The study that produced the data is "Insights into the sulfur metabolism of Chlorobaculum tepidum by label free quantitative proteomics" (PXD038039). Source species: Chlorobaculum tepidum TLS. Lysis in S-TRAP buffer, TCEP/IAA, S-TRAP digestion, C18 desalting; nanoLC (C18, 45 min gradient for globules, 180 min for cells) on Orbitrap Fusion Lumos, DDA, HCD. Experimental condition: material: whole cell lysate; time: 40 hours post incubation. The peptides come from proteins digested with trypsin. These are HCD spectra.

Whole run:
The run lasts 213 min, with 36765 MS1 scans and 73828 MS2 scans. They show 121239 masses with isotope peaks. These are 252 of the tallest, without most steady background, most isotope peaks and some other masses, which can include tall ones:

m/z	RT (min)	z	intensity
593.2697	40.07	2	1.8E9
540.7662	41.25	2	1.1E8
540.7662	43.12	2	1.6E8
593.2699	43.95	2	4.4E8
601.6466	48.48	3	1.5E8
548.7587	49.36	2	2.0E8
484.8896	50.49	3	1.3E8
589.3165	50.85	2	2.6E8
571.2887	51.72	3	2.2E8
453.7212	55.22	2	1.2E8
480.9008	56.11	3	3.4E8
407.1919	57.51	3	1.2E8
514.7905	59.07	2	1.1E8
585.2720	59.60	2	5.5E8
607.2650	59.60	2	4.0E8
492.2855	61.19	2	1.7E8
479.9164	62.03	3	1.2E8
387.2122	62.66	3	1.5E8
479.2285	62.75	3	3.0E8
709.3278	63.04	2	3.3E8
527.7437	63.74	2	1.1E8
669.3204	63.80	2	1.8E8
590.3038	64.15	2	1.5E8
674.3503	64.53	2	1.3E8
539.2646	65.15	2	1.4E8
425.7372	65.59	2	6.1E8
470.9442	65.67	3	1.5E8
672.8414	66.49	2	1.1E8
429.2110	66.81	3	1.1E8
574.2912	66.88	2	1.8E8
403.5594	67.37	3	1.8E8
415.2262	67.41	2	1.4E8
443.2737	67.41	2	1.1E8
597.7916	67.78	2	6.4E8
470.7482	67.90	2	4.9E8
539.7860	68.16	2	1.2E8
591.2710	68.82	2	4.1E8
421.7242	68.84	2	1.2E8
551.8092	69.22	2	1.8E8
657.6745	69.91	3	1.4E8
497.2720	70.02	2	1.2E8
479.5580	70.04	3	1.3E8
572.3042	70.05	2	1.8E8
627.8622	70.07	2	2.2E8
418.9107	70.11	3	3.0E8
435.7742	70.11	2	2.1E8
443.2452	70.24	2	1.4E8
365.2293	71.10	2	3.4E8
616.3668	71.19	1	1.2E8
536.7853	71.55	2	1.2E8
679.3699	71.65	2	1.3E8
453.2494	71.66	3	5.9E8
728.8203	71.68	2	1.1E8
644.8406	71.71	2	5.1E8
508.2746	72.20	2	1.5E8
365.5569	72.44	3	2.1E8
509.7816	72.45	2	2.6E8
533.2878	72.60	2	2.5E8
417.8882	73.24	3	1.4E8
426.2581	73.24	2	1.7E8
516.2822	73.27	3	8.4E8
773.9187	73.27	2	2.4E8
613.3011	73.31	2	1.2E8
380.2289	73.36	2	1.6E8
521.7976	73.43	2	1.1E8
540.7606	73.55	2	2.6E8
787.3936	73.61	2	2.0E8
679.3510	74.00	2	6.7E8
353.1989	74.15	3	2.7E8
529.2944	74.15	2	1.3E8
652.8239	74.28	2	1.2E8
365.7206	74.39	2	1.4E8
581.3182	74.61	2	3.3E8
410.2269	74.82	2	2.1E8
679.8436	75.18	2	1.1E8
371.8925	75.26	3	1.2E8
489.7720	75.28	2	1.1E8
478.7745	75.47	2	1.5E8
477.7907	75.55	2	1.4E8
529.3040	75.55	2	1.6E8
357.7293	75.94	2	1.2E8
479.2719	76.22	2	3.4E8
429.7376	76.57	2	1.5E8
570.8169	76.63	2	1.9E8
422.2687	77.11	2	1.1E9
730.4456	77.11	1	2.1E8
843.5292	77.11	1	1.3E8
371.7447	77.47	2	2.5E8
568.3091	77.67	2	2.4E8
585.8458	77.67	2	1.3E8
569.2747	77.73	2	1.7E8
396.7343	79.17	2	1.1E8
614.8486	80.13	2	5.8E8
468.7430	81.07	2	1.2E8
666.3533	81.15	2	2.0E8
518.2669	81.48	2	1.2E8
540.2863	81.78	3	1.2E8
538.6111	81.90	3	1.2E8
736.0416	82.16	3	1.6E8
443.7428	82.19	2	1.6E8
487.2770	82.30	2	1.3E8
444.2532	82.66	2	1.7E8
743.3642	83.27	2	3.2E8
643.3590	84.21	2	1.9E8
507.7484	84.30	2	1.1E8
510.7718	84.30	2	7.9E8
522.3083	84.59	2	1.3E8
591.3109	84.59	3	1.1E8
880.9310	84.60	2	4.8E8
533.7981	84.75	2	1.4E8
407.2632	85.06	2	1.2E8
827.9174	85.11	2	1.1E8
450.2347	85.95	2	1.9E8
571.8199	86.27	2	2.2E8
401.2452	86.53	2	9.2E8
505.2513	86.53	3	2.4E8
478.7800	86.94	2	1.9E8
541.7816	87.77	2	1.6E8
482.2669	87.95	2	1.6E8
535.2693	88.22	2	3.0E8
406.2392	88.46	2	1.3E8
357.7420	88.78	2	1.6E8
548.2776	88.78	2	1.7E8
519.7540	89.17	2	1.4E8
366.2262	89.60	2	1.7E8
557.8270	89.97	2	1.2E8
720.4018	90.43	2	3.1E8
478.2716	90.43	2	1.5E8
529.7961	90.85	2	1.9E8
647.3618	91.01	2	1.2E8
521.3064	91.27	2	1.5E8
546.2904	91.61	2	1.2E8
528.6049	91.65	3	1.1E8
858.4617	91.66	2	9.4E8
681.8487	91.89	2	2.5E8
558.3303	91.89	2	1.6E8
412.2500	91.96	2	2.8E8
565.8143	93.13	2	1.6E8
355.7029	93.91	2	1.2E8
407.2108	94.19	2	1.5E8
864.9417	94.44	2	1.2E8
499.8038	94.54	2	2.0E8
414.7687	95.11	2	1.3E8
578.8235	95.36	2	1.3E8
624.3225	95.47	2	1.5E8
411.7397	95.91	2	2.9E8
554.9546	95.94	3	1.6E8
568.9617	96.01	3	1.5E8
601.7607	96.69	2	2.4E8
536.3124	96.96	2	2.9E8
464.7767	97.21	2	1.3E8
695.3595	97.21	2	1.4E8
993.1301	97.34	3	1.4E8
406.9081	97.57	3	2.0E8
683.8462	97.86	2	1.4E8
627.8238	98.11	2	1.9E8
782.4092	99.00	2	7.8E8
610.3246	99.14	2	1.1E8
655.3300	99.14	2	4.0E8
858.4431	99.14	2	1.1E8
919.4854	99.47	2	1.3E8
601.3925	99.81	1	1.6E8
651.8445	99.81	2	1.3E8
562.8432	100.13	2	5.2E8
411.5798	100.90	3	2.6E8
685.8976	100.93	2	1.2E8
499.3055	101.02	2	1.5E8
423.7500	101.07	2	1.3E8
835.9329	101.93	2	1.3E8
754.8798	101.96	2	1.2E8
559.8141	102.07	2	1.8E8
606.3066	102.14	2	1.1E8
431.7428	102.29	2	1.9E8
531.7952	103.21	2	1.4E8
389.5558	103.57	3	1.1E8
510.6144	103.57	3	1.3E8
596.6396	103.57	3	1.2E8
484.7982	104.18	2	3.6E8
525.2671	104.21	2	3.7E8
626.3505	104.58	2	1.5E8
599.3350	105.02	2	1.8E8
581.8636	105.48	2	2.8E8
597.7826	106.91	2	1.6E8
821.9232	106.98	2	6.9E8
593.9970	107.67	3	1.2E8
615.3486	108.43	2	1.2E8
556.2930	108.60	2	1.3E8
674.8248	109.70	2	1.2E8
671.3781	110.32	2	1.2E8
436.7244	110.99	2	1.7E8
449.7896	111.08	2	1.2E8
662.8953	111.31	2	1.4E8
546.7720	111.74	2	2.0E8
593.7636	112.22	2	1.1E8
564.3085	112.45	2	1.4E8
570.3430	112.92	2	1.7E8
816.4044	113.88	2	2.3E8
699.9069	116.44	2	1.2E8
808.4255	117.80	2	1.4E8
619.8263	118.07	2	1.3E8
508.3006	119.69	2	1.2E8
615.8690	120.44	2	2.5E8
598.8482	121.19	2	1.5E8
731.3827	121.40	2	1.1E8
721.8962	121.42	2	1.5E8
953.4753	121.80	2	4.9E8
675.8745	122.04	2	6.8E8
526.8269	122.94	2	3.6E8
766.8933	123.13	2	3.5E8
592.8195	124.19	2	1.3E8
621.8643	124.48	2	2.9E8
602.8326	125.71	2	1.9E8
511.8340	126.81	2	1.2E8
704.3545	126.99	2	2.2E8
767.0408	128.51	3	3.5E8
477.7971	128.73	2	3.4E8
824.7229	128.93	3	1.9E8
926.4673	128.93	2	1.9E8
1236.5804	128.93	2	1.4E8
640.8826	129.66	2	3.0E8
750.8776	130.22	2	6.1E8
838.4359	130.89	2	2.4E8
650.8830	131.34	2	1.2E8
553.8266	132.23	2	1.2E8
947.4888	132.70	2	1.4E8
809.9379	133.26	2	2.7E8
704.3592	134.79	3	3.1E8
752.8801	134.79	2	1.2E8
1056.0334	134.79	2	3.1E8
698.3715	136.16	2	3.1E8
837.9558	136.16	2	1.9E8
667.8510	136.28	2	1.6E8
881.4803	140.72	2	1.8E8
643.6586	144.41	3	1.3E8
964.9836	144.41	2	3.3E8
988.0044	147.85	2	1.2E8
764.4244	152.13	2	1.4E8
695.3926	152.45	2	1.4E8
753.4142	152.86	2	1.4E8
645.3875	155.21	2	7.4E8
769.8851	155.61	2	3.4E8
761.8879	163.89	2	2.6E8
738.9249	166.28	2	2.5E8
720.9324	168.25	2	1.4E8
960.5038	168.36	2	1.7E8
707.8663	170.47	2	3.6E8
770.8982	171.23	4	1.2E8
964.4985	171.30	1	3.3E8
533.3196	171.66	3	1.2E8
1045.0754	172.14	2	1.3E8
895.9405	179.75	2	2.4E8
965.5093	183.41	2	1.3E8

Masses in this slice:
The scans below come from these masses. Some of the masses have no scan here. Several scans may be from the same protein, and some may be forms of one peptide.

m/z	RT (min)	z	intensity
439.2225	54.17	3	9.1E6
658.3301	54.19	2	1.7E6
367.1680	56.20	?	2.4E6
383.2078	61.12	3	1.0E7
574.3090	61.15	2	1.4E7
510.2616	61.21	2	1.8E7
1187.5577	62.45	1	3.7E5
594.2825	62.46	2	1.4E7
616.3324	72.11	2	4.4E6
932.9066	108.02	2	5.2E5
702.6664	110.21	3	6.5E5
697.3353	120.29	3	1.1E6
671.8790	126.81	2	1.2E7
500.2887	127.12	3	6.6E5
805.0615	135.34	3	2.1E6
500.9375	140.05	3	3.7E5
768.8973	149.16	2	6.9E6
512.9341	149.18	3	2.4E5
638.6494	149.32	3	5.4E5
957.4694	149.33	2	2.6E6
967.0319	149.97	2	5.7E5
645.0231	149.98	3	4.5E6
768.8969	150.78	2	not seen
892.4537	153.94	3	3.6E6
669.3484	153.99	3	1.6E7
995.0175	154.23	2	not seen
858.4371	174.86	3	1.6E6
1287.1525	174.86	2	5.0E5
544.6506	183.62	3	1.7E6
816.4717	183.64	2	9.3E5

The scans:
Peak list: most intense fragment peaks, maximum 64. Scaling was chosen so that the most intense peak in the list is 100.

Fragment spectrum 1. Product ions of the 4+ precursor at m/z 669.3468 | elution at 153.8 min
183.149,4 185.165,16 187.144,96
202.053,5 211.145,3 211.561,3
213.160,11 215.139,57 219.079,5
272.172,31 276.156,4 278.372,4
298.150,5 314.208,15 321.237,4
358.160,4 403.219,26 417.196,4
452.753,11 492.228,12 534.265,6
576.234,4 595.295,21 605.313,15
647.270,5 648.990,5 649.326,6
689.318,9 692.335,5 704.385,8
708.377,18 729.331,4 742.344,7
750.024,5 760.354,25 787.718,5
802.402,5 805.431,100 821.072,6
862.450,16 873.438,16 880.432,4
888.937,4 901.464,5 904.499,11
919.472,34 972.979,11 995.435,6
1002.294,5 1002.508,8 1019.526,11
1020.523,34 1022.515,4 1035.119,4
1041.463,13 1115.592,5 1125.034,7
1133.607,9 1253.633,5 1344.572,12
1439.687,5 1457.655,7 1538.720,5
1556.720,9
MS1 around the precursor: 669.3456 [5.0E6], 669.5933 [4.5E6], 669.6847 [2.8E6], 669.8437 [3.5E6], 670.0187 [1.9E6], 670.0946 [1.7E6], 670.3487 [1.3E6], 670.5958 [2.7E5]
Likeliest peptide: TLVLSTDPAHSLADSFDVPLGHEPR
Assignment confidence: probable, 90%
Peak labels:
183.149	int PL-28
185.165	int LV-28
187.144	a2
211.145	int PL
213.160	int LV
215.139	b2
272.172	y2
298.150	y5^2+
314.208	b3
403.219	y7^2+
417.196	int LSTD
452.753	y8^2+
534.265	int PLGHE
595.295	y5
648.990	y18^3+
649.326	y18^3+ isotope
708.377	y6
750.024	y21^3+
787.718	y22^3+
805.431	y7
888.937	y16^2+
904.499	y8
972.979	y18^2+
1002.508	y9-17
1019.526	y9
1253.633	y11
1439.687	y13

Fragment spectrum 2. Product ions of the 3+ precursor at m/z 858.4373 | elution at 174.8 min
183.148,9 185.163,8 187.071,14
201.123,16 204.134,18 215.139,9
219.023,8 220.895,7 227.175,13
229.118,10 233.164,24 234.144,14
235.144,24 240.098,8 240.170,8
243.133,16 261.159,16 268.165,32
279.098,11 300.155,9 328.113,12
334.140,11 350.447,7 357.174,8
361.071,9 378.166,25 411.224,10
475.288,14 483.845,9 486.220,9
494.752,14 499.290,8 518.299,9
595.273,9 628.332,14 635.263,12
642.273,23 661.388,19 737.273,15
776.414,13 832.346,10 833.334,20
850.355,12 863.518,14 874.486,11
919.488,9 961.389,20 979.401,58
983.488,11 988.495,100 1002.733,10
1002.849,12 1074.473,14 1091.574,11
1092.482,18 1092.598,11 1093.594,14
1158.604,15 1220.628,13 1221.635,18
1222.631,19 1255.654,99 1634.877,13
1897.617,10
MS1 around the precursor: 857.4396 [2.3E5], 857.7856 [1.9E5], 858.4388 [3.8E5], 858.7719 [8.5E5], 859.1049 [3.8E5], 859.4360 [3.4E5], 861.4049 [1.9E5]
Likeliest peptide: QSEGGYDLELLLPGLPDDSVQLSK
Assignment confidence: probable, 90%
Peak labels:
187.071	int EG
201.123	int LS
215.139	int LE-28
227.175	int LL
229.118	int DL
234.144	y2
243.133	int LE
268.165	int LPG
279.098	int YD
328.113	b3-17
475.288	y4
494.752	y9^2+
595.273	int PGLPDD
628.332	y12^2+
642.273	int PDDSVQ
661.388	y6
737.273	b7
776.414	y7
832.346	b8-18
833.334	b8-17
850.355	b8
961.389	b9-18
979.401	b9
988.495	y9
1074.473	b10-18
1092.482	b10
1158.604	y11
1255.654	y12

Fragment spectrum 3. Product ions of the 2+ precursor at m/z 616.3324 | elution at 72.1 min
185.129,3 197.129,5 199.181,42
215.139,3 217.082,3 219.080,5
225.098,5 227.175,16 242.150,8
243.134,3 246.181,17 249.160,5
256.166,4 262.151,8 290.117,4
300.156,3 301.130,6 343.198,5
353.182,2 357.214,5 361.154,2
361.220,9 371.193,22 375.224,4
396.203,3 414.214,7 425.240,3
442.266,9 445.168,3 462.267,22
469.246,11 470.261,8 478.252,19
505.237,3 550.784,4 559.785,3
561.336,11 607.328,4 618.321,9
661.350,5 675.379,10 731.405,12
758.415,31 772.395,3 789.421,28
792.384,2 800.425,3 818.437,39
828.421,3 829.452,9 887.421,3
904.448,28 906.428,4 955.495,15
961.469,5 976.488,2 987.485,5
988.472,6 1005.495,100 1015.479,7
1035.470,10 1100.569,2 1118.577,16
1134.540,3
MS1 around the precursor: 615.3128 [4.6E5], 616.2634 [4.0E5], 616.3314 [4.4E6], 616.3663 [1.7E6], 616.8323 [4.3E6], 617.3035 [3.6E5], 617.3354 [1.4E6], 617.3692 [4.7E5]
Likeliest peptide: ILTDNNVTSVR
Assignment confidence: probable, 90%
Peak labels:
197.129	int LT-18
199.181	a2
215.139	int LT
217.082	int TD
227.175	b2
361.220	y3
425.240	b4-18
445.168	int TDNN
462.267	y4
550.784	y10-18^2+
561.336	y5
607.328	p-18^2+
675.379	y6
772.395	y7-17
789.421	y7
887.421	y8-17
904.448	y8
987.485	y9-18
988.472	y9-17
1005.495	y9
1100.569	y10-18
1118.577	y10

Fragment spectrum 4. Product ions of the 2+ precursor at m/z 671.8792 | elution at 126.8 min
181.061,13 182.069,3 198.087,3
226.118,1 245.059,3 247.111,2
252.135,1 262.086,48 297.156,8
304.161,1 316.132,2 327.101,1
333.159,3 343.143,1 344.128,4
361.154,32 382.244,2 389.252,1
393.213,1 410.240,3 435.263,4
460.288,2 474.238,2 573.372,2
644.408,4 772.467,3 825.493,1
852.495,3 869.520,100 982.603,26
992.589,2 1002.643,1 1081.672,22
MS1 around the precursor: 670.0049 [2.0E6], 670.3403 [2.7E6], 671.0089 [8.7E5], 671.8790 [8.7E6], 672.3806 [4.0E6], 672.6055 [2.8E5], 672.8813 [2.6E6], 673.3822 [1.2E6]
Likeliest peptide: NM(+15.99)VLPQALATLR
Assignment confidence: secure, 99%
Peak labels:
198.087	b2-64
226.118	int PQ
245.059	b2-17
247.111	int M(+15.99)V
262.086	b2
297.156	b3-64
333.159	a3
343.143	b3-18
344.128	b3-17
361.154	b3
389.252	y3
410.240	b4-64
435.263	y8^2+
460.288	y4
474.238	b4
573.372	y5
644.408	y6
772.467	y7
852.495	y8-17
869.520	y8
982.603	y9
1081.672	y10

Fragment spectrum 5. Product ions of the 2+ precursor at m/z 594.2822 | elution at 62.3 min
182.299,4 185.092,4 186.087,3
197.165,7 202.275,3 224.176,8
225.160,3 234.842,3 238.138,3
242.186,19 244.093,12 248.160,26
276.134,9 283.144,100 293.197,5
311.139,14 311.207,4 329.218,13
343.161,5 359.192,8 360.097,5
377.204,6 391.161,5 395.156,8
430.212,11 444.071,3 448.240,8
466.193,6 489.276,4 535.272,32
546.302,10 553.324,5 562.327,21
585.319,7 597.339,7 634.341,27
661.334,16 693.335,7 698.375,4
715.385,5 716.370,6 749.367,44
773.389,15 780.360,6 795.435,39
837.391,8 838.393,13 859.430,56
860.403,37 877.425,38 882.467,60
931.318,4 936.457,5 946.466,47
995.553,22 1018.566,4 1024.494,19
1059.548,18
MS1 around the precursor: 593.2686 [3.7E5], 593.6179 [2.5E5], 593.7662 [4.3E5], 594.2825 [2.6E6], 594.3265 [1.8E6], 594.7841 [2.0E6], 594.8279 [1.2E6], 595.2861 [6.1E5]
Likeliest peptide: YFQDVSAETK
Assignment confidence: secure, 99%
Peak labels:
244.093	int QD
248.160	y2
276.134	int FQ
283.144	a2
311.139	b2
343.161	int QDV
359.192	y3-18
377.204	y3
391.161	int FQD
430.212	y8-18^2+
448.240	y4
535.272	y5
634.341	y6
749.367	y7
860.403	y8-17
877.425	y8
1024.494	y9
Likely interfering peptide: NAYGSM(+15.99)GGGSLR (2+, m/z 593.27): b2 186.087, y5 489.276, y6 546.302, y7 693.335, y9 837.391

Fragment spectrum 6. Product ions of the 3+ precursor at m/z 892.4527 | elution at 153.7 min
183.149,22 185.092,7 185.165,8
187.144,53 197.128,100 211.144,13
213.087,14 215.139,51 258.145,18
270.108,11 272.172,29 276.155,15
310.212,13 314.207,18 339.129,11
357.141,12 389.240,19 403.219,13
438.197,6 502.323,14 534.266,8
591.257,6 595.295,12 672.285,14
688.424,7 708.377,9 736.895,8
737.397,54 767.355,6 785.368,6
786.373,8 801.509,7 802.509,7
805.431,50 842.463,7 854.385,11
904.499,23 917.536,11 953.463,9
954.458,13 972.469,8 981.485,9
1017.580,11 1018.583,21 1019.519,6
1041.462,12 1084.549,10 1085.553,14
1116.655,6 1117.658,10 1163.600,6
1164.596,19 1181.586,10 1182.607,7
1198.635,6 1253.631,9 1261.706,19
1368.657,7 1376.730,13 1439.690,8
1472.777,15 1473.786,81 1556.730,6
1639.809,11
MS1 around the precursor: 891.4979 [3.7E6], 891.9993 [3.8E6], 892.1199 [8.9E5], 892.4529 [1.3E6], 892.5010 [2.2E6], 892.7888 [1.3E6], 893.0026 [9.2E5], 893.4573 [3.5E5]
Likeliest peptide: TLVLSTDPAHSLADSFDVPLGHEPR as its M+1 isotope
Assignment confidence: secure, 99%
Peak labels:
187.144	a2
197.128	b2-18
215.139	b2
272.172	y2
310.212	int VPL
314.207	b3
403.219	y7^2+
534.266	int PLGHE
595.295	y5
708.377	y6
805.431	y7
904.499	y8
1019.519	y9
1253.631	y11
1368.657	y12
1439.690	y13
1639.809	y15

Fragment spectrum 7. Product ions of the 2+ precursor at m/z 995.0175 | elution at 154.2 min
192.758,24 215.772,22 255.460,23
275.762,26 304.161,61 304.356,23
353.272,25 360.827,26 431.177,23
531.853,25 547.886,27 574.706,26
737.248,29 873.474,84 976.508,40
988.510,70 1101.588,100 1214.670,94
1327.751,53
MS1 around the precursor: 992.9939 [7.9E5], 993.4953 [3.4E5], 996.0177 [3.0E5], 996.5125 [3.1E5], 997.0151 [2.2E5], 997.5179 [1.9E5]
Likeliest peptide: EGNFDVLIIDSAPTGTALR
Assignment confidence: probable, 90%
Peak labels:
873.474	y9
988.510	y10
1101.588	y11
1214.670	y12
1327.751	y13

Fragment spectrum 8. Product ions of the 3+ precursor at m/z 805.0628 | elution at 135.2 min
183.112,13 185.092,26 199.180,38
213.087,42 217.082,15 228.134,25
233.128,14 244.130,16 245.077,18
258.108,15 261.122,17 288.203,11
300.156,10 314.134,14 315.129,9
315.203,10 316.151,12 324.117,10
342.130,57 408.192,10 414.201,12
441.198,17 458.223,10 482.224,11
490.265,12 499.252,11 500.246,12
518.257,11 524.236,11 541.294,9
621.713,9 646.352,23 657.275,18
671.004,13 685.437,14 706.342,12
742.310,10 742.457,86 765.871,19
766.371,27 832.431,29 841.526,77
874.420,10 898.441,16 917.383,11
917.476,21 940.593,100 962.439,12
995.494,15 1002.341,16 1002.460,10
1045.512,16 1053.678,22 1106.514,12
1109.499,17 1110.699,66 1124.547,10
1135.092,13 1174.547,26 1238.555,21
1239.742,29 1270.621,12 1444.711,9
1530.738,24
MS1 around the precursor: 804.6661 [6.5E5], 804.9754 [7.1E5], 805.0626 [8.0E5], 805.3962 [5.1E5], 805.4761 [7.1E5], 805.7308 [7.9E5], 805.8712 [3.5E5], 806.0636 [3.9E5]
Likeliest peptide: IIPDEVTDPYFQYWKENQK
Assignment confidence: probable, 90%
Peak labels:
199.180	a2
500.246	y4-18
518.257	y4
646.352	y5
765.871	y11^2+
766.371	y11^2+ isotope
832.431	y6
995.494	y7
1270.621	y9
1530.738	y11

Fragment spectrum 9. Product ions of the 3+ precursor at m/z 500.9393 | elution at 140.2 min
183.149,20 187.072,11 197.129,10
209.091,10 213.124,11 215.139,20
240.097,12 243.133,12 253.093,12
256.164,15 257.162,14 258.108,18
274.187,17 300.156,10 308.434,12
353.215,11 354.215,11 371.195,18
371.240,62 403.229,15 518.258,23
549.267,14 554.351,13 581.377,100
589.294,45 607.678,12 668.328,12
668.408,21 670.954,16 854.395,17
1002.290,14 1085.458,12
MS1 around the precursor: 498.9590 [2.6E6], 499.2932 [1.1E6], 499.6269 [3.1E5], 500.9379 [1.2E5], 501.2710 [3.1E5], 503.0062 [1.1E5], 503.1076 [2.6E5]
Likeliest peptide: QEIIDSFSPLPVR
Assignment confidence: secure, 99%
Peak labels:
197.129	int PV
215.139	int EI-28
240.097	b2-18
243.133	int EI
257.162	y2-17
258.108	b2
274.187	y2
354.215	y3-17
371.195	b3
371.240	y3
581.377	y5
668.328	b6-18
668.408	y6

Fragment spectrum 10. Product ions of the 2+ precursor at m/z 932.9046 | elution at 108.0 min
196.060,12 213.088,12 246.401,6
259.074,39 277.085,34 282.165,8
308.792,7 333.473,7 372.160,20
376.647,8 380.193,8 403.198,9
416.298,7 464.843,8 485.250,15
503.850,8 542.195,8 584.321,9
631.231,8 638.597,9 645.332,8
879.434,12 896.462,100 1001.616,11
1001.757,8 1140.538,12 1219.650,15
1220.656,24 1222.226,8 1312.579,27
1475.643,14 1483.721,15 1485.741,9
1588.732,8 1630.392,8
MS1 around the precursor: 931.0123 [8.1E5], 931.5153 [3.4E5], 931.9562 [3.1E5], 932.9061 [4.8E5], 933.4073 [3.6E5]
Likeliest peptide: EM(+15.99)LYGDEDPSQVYFR
Assignment confidence: secure, 99%
Peak labels:
213.088	b2-64
259.074	b2-18
277.085	b2
372.160	b3-18
485.250	y3
584.321	y4
879.434	y7-17
896.462	y7
1140.538	y9
1312.579	y11
1475.643	y12
1588.732	y13

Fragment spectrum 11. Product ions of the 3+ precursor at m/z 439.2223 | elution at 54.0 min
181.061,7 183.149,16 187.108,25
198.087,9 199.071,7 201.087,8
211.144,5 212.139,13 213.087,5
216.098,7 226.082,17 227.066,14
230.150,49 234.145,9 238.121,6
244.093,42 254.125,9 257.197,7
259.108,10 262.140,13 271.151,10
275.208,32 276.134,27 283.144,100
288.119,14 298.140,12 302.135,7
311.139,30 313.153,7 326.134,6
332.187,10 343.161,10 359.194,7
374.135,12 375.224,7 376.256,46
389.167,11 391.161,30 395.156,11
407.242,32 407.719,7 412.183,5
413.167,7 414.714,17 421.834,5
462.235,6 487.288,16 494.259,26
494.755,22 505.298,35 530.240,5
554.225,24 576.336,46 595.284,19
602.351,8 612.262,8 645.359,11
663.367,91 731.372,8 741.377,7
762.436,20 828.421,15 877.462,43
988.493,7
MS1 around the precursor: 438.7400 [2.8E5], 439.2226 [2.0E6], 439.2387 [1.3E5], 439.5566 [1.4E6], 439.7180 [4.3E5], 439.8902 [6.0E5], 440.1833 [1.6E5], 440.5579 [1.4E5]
Against scan 5, this peptide measures about 128.10 Da heavier. Shared peaks include scan 5's b2. Shifted by that mass: that scan's y2 to 376.256 (y3 here), y3 to 505.298 (y4 here), y4 to 576.336 (y5 here), y5 to 663.367 (y6 here), y6 to 762.436 (y7 here).
Likeliest peptide: YFQDVSAETKK
Assignment confidence: secure, 99%
Peak labels:
187.108	int VS
201.087	int AE
212.139	int TK-18
216.098	int QD-28
230.150	int TK
244.093	int QD
257.197	y2-18
275.208	y2
276.134	int FQ
283.144	a2
288.119	int SAE
302.135	int DVS
311.139	b2
332.187	y6^2+
343.161	int QDV
359.194	int ETK
376.256	y3
389.167	int SAET
391.161	int FQD
487.288	y4-18
494.259	y9-18^2+
494.755	y9-17^2+
505.298	y4
554.225	b4
576.336	y5
645.359	y6-18
663.367	y6
762.436	y7
877.462	y8
988.493	y9-17

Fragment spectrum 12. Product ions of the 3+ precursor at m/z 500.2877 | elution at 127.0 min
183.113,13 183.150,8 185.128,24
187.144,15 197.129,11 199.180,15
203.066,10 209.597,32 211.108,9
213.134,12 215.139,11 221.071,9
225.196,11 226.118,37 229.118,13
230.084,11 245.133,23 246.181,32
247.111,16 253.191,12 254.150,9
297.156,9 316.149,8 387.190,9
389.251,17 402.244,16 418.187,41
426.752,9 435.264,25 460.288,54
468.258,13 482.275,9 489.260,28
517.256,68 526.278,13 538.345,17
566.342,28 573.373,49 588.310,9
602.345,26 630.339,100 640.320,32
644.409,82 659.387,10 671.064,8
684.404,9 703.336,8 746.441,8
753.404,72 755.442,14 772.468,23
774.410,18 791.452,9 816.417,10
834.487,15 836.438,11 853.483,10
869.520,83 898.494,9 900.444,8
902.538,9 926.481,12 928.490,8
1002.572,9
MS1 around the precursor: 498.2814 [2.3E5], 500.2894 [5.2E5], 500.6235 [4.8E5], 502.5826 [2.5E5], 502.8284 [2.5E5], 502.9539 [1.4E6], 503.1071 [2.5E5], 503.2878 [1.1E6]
Relative to scan 4, the neutral mass is about 156.10 Da heavier. The peaks in common include scan 4's y3, y4, y5, y6, y7, y8 and y8^2+. Shifted by that mass: that scan's b2 to 418.187 (b3 here), b3 to 517.256 (b4 here), b4 to 630.339 (b5 here).
Likeliest peptide: RNM(+15.99)VLPQALATLR
Assignment confidence: secure, 99%
Peak labels:
185.128	int AL
187.144	int TL-28
197.129	int TL-18
209.597	b3^2+
215.139	int TL
226.118	int PQ
247.111	int M(+15.99)V
297.156	int PQA
389.251	y3
418.187	b3
426.752	y8-17^2+
435.264	y8^2+
460.288	y4
489.260	a4
517.256	b4
566.342	b5-64
573.373	y5
602.345	a5
630.339	b5
644.409	y6
755.442	y7-17
772.468	y7
791.452	b7-64
869.520	y8
898.494	a8
926.481	b8

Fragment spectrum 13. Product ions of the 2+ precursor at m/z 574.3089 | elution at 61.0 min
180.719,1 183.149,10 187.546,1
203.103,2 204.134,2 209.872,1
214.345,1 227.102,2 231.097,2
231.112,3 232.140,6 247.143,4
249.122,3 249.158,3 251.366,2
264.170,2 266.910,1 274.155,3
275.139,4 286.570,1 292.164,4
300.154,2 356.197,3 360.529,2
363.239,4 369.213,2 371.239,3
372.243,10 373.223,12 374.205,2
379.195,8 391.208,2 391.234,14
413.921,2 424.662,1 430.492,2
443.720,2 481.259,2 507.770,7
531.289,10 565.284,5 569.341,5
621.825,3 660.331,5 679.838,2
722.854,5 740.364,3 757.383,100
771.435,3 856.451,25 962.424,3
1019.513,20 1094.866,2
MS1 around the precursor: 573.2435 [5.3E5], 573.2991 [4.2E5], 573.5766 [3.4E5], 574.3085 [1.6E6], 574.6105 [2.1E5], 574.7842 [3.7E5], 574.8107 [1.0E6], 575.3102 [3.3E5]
Likeliest peptide: KYVPEGIEGR
Assignment confidence: secure, 99%
Peak labels:
227.102	int PE
232.140	y2
264.170	a2
274.155	b2-18
275.139	b2-17
292.164	b2
300.154	int EGI
363.239	a3
373.223	b3-18
374.205	b3-17
379.195	y7^2+
391.234	b3
531.289	y5
660.331	y6
757.383	y7
856.451	y8
1019.513	y9

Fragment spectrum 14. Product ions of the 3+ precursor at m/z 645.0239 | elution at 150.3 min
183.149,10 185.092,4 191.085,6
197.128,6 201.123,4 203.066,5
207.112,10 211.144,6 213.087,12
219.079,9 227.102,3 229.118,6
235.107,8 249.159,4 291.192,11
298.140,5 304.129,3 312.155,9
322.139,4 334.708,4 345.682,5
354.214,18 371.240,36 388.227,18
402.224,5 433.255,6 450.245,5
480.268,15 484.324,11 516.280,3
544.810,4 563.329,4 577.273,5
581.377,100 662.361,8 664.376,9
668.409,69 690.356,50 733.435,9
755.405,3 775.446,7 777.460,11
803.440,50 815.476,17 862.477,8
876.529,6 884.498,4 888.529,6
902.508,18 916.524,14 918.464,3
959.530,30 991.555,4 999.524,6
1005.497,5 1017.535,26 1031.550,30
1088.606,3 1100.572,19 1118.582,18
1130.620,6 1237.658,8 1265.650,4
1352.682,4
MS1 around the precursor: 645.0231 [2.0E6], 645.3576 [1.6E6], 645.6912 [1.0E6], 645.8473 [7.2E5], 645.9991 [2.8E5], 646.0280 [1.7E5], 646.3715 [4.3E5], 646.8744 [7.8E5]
Relative to scan 9, this peptide measures about 432.25 Da heavier. Recurring here: scan 9's y3, y5 and y6. Moved by the same mass: that scan's b2 to 690.356 (b5 here), b3 to 803.440 (b6 here).
Likeliest peptide: LYRQEIIDSFSPLPVR
Assignment confidence: secure, 99%
Peak labels:
183.149	int PL-28
185.092	int SP
197.128	int PV
201.123	int ID-28
203.066	int DS
207.112	int SF-28
211.144	int PL
229.118	int ID
235.107	int SF
249.159	a2
291.192	y5^2+
304.129	int SFS-18
322.139	int SFS
334.708	y6^2+
345.682	b5^2+
354.214	y3-17
371.240	y3
402.224	b6^2+
433.255	b3
484.324	y4
516.280	b8^2+
577.273	int YRQE
581.377	y5
662.361	a5
668.409	y6
690.356	b5
775.446	a6
803.440	b6
815.476	y7
884.498	y8-18
888.529	a7
902.508	y8
916.524	b7
999.524	y9-18
1017.535	y9
1031.550	b8
1100.572	b9-18
1118.582	b9
1130.620	y10
1237.658	a10
1265.650	b10
1352.682	b11

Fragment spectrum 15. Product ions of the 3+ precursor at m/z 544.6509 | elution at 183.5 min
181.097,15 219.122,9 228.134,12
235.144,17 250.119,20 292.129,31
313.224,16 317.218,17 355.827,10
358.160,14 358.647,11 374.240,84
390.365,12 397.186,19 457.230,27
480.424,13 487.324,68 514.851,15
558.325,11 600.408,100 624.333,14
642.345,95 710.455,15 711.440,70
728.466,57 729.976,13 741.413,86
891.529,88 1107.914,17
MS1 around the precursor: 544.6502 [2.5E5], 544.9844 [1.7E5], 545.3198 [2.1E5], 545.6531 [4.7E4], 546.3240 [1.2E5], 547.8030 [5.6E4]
Likeliest peptide: GKLDEVVYQLIGGLK
Assignment confidence: secure, 99%
Peak labels:
228.134	int IGG
292.129	int YQ
317.218	y3
358.160	int LDE
374.240	y4
457.230	int LDEV
487.324	y5
600.408	y6
624.333	b6-18
642.345	b6
711.440	y7-17
728.466	y7
741.413	b7
891.529	y8

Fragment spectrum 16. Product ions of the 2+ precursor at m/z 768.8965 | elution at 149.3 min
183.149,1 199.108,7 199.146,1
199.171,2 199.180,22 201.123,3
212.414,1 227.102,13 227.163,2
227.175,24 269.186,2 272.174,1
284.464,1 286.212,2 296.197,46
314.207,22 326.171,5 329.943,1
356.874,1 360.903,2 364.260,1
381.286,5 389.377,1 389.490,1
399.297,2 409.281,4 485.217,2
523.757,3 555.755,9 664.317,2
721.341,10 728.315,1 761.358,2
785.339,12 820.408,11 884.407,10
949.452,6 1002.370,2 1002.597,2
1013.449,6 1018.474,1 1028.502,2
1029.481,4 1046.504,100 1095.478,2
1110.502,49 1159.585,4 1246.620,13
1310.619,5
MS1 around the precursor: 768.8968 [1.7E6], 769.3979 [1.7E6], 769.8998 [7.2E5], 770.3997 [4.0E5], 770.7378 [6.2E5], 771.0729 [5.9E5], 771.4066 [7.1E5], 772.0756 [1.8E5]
Likeliest peptide: LLSIPEVGGWYM(+15.99)R
Assignment confidence: secure, 99%
Peak labels:
199.108	int PE-28
199.180	a2
201.123	int LS
227.102	int PE
227.175	b2
286.212	a3
296.197	b3-18
314.207	b3
326.171	int PEV
409.281	b4-18
485.217	y3
523.757	y9-64^2+
555.755	y9^2+
664.317	y5-64
721.341	y6-64
728.315	y5
785.339	y6
820.408	y7-64
884.407	y7
949.452	y8-64
1013.449	y8
1046.504	y9-64
1110.502	y9
1159.585	y10-64
1246.620	y11-64
1310.619	y11

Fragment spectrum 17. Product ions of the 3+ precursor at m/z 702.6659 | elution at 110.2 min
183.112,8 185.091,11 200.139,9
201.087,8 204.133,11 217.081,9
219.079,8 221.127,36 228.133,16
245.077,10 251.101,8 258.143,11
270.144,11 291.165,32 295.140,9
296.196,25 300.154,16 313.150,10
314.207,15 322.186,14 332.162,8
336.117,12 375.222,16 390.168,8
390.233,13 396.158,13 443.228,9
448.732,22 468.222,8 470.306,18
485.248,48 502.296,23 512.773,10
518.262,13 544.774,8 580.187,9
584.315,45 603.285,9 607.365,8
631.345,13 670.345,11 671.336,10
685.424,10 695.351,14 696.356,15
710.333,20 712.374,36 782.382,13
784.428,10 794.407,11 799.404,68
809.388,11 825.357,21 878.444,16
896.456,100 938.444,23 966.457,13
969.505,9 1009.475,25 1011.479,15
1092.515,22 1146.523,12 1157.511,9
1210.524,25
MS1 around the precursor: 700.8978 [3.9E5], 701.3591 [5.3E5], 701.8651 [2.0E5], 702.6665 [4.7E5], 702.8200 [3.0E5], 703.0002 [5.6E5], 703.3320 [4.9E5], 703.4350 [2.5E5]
Against scan 10, this peptide measures about 241.18 Da heavier. Shared peaks include scan 10's y3, y4 and y7. Shifted by that mass: scan 10's b2 to 518.262 (b4 here).
Likeliest peptide: LKEM(+15.99)LYGDEDPSQVYFR
Assignment confidence: secure, 99%
Peak labels:
185.091	int PS
200.139	int QV-28
217.081	int DE-28
228.133	int QV
245.077	int DE
258.143	int KE
295.140	int PSQ-18
313.150	int PSQ
322.186	y2
336.117	int YGD
390.168	int EM(+15.99)L
448.732	y7^2+
468.222	y3-17
485.248	y3
518.262	b4
584.315	y4
631.345	b5
695.351	y5-17
712.374	y5
782.382	y6-17
794.407	b6
799.404	y6
878.444	y7-18
896.456	y7
966.457	b8
1011.479	y8
1146.523	b10-64
1210.524	b10

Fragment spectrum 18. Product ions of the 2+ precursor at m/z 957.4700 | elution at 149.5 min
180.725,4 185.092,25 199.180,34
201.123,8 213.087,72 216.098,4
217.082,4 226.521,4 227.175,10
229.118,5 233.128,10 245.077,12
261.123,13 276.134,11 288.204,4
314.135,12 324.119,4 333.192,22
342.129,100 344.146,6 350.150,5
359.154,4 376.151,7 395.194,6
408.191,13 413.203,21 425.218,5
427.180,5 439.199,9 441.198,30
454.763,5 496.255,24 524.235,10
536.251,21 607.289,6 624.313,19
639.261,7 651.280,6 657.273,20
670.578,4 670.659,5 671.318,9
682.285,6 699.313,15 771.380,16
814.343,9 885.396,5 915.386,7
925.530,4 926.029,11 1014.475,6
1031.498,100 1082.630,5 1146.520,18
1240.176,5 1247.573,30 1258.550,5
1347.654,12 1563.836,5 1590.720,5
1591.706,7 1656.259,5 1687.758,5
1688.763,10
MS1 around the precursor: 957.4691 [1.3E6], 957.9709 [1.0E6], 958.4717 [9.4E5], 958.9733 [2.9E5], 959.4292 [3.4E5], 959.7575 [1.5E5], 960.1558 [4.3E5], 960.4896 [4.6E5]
Compared with scan 8, this peptide measures about 499.24 Da lighter. Shifted by that mass: that scan's y6 to 333.192 (y2 here), y7 to 496.255 (y3 here), y9 to 771.380 (y5 here), y11 to 1031.498 (y7 here).
Likeliest peptide: IIPDEVTDPYFQYWK
Assignment confidence: secure, 99%
Peak labels:
199.180	a2
227.175	b2
314.135	int TDP
324.119	int PDE-18
333.192	y2
342.129	int PDE
344.146	int DEV
376.151	int DPY
408.191	int PYF
413.203	int VTDP
439.199	int YFQ
441.198	int PDEV
496.255	y3
536.251	int PYFQ
607.289	y4-17
624.313	y4
657.273	int PDEVTD
699.313	int PYFQY
771.380	y5
885.396	int PYFQYW
1014.475	y7-17
1031.498	y7
1146.520	y8
1247.573	y9
1590.720	y12
1687.758	y13

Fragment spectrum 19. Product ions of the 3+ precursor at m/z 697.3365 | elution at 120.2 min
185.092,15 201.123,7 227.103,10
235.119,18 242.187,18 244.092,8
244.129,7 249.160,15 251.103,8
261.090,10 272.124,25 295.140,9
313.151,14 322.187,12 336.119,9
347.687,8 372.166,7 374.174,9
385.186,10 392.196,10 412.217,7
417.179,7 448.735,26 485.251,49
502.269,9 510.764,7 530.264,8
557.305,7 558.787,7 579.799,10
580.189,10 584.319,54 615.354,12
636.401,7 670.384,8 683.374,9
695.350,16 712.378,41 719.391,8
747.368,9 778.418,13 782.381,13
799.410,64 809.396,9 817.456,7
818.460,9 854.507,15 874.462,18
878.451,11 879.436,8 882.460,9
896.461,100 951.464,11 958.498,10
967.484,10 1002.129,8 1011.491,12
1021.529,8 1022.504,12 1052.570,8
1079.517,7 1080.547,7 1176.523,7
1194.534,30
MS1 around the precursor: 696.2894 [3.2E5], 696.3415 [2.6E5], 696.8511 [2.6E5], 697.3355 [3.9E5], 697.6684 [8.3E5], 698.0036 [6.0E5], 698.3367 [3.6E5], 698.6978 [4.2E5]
Relative to scan 17, the neutral mass is about 15.99 Da lighter. Shared peaks include that scan's y2, y3, y4, y5, y6, y7, y7^2+ and y8. Shifted by that mass: scan 17's b4 to 502.269, b5 to 615.354, b6 to 778.418, b10 to 1194.534.
Likeliest peptide: LKEMLYGDEDPSQVYFR
Assignment confidence: secure, 99%
Peak labels:
185.092	int PS
242.187	b2
261.090	int EM
295.140	int PSQ-18
313.151	int PSQ
322.187	y2
336.119	int YGD
374.174	int EML
412.217	int PSQV
448.735	y7^2+
485.251	y3
502.269	b4
584.319	y4
615.354	b5
695.350	y5-17
712.378	y5
778.418	b6
782.381	y6-17
799.410	y6
878.451	y7-18
879.436	y7-17
896.461	y7
1011.491	y8
1079.517	b9
1176.523	b10-18
1194.534	b10

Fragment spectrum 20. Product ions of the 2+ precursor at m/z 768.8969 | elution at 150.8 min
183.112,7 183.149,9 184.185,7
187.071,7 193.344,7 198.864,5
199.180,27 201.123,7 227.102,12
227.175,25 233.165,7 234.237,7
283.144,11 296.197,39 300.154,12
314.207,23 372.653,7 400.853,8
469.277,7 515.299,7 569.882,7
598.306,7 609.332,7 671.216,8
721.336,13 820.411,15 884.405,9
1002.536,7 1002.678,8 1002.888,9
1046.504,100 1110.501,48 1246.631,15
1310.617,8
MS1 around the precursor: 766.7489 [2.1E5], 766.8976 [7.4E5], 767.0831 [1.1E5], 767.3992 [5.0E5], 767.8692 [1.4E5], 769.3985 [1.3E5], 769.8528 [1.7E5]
Same precursor as scan 16. Shared peaks include scan 16's b2, b3, y7, y9 and y11.
Likeliest peptide: LLSIPEVGGWYM(+15.99)R
Assignment confidence: probable, 90%
Peak labels:
199.180	a2
227.175	b2
296.197	b3-18
314.207	b3
721.336	y6-64
820.411	y7-64
884.405	y7
1046.504	y9-64
1110.501	y9
1310.617	y11

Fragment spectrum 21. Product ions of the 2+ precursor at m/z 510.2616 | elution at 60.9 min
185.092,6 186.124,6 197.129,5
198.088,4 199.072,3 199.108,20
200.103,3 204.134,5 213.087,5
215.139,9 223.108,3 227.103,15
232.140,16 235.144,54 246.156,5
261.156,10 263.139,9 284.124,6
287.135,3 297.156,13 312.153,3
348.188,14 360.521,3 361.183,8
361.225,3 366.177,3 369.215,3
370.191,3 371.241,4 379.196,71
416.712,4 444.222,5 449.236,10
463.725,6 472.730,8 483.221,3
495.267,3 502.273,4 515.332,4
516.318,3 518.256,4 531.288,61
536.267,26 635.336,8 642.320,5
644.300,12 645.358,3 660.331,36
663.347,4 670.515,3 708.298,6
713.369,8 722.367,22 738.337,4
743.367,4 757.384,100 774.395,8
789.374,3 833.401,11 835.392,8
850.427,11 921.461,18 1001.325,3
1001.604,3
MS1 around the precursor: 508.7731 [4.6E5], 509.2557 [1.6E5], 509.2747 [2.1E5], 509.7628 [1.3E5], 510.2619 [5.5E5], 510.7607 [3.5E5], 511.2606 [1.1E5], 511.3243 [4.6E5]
Compared with scan 13, the neutral mass is about 128.09 Da lighter. Shared peaks include that scan's y2, y5, y6, y7 and y7^2+. Moved by the same mass: scan 13's b3 to 263.139 (b2 here).
Likeliest peptide: YVPEGIEGR
Assignment confidence: secure, 99%
Peak labels:
197.129	int VP
199.108	int PE-28
227.103	int PE
232.140	y2
235.144	a2
263.139	b2
284.124	int PEG
361.183	y3
370.191	y7-18^2+
379.196	y7^2+
531.288	y5
642.320	y6-18
660.331	y6
757.384	y7

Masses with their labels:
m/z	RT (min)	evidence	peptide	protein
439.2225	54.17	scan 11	YFQDVSAETKK	guaB
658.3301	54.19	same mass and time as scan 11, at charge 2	YFQDVSAETKK	guaB
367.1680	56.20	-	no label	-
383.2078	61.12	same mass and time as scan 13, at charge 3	KYVPEGIEGR	guaB
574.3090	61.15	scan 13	KYVPEGIEGR	guaB
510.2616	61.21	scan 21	YVPEGIEGR	guaB
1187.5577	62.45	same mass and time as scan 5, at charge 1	YFQDVSAETK	guaB
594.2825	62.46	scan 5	YFQDVSAETK	guaB
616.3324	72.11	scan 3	ILTDNNVTSVR	arsenite-transporting ATPase (Q8KAT5)
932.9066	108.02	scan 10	EM(+15.99)LYGDEDPSQVYFR	arsenite-transporting ATPase (Q8KAT5)
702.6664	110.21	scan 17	LKEM(+15.99)LYGDEDPSQVYFR	arsenite-transporting ATPase (Q8KAT5)
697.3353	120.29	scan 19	LKEMLYGDEDPSQVYFR	arsenite-transporting ATPase (Q8KAT5)
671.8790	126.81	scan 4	NM(+15.99)VLPQALATLR	arsenite-transporting ATPase (Q8KAT5)
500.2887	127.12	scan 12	RNM(+15.99)VLPQALATLR	arsenite-transporting ATPase (Q8KAT5)
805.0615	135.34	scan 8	IIPDEVTDPYFQYWKENQK	arsenite-transporting ATPase (Q8KAT5)
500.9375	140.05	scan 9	QEIIDSFSPLPVR	arsenite-transporting ATPase (Q8KAT5)
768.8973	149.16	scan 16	LLSIPEVGGWYM(+15.99)R	arsenite-transporting ATPase (Q8KAT5)
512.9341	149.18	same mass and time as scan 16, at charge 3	LLSIPEVGGWYM(+15.99)R	arsenite-transporting ATPase (Q8KAT5)
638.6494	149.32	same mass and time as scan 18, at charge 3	IIPDEVTDPYFQYWK	arsenite-transporting ATPase (Q8KAT5)
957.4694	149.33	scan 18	IIPDEVTDPYFQYWK	arsenite-transporting ATPase (Q8KAT5)
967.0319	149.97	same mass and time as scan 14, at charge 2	LYRQEIIDSFSPLPVR	arsenite-transporting ATPase (Q8KAT5)
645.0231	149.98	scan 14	LYRQEIIDSFSPLPVR	arsenite-transporting ATPase (Q8KAT5)
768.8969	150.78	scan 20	LLSIPEVGGWYM(+15.99)R	arsenite-transporting ATPase (Q8KAT5)
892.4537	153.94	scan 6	TLVLSTDPAHSLADSFDVPLGHEPR as its M+1 isotope	arsenite-transporting ATPase (Q8KAT5)
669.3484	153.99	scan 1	TLVLSTDPAHSLADSFDVPLGHEPR	arsenite-transporting ATPase (Q8KAT5)
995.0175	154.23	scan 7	EGNFDVLIIDSAPTGTALR	arsenite-transporting ATPase (Q8KAT5)
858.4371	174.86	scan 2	QSEGGYDLELLLPGLPDDSVQLSK	arsenite-transporting ATPase (Q8KAT5)
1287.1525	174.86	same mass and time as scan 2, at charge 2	QSEGGYDLELLLPGLPDDSVQLSK	arsenite-transporting ATPase (Q8KAT5)
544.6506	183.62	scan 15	GKLDEVVYQLIGGLK	guaB
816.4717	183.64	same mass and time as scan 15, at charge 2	GKLDEVVYQLIGGLK	guaB

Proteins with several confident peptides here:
- Scans 1, 2, 3, 4, 6, 7, 8, 9, 10, 12, 14, 16, 17, 18, 19 and 20: 13 peptides of arsenite-transporting ATPase (CT2070, Q8KAT5). These scans cover residues 32-56, 122-153, 204-214, 249-283, 301-317, 325-348 and 362-374 of its 394 residues.
- Scans 5, 11, 13, 15 and 21: 5 peptides of Inosine-5'-monophosphate dehydrogenase (guaB, Q8KCW4). These scans cover residues 407-426 and 431-445 of its 494 residues.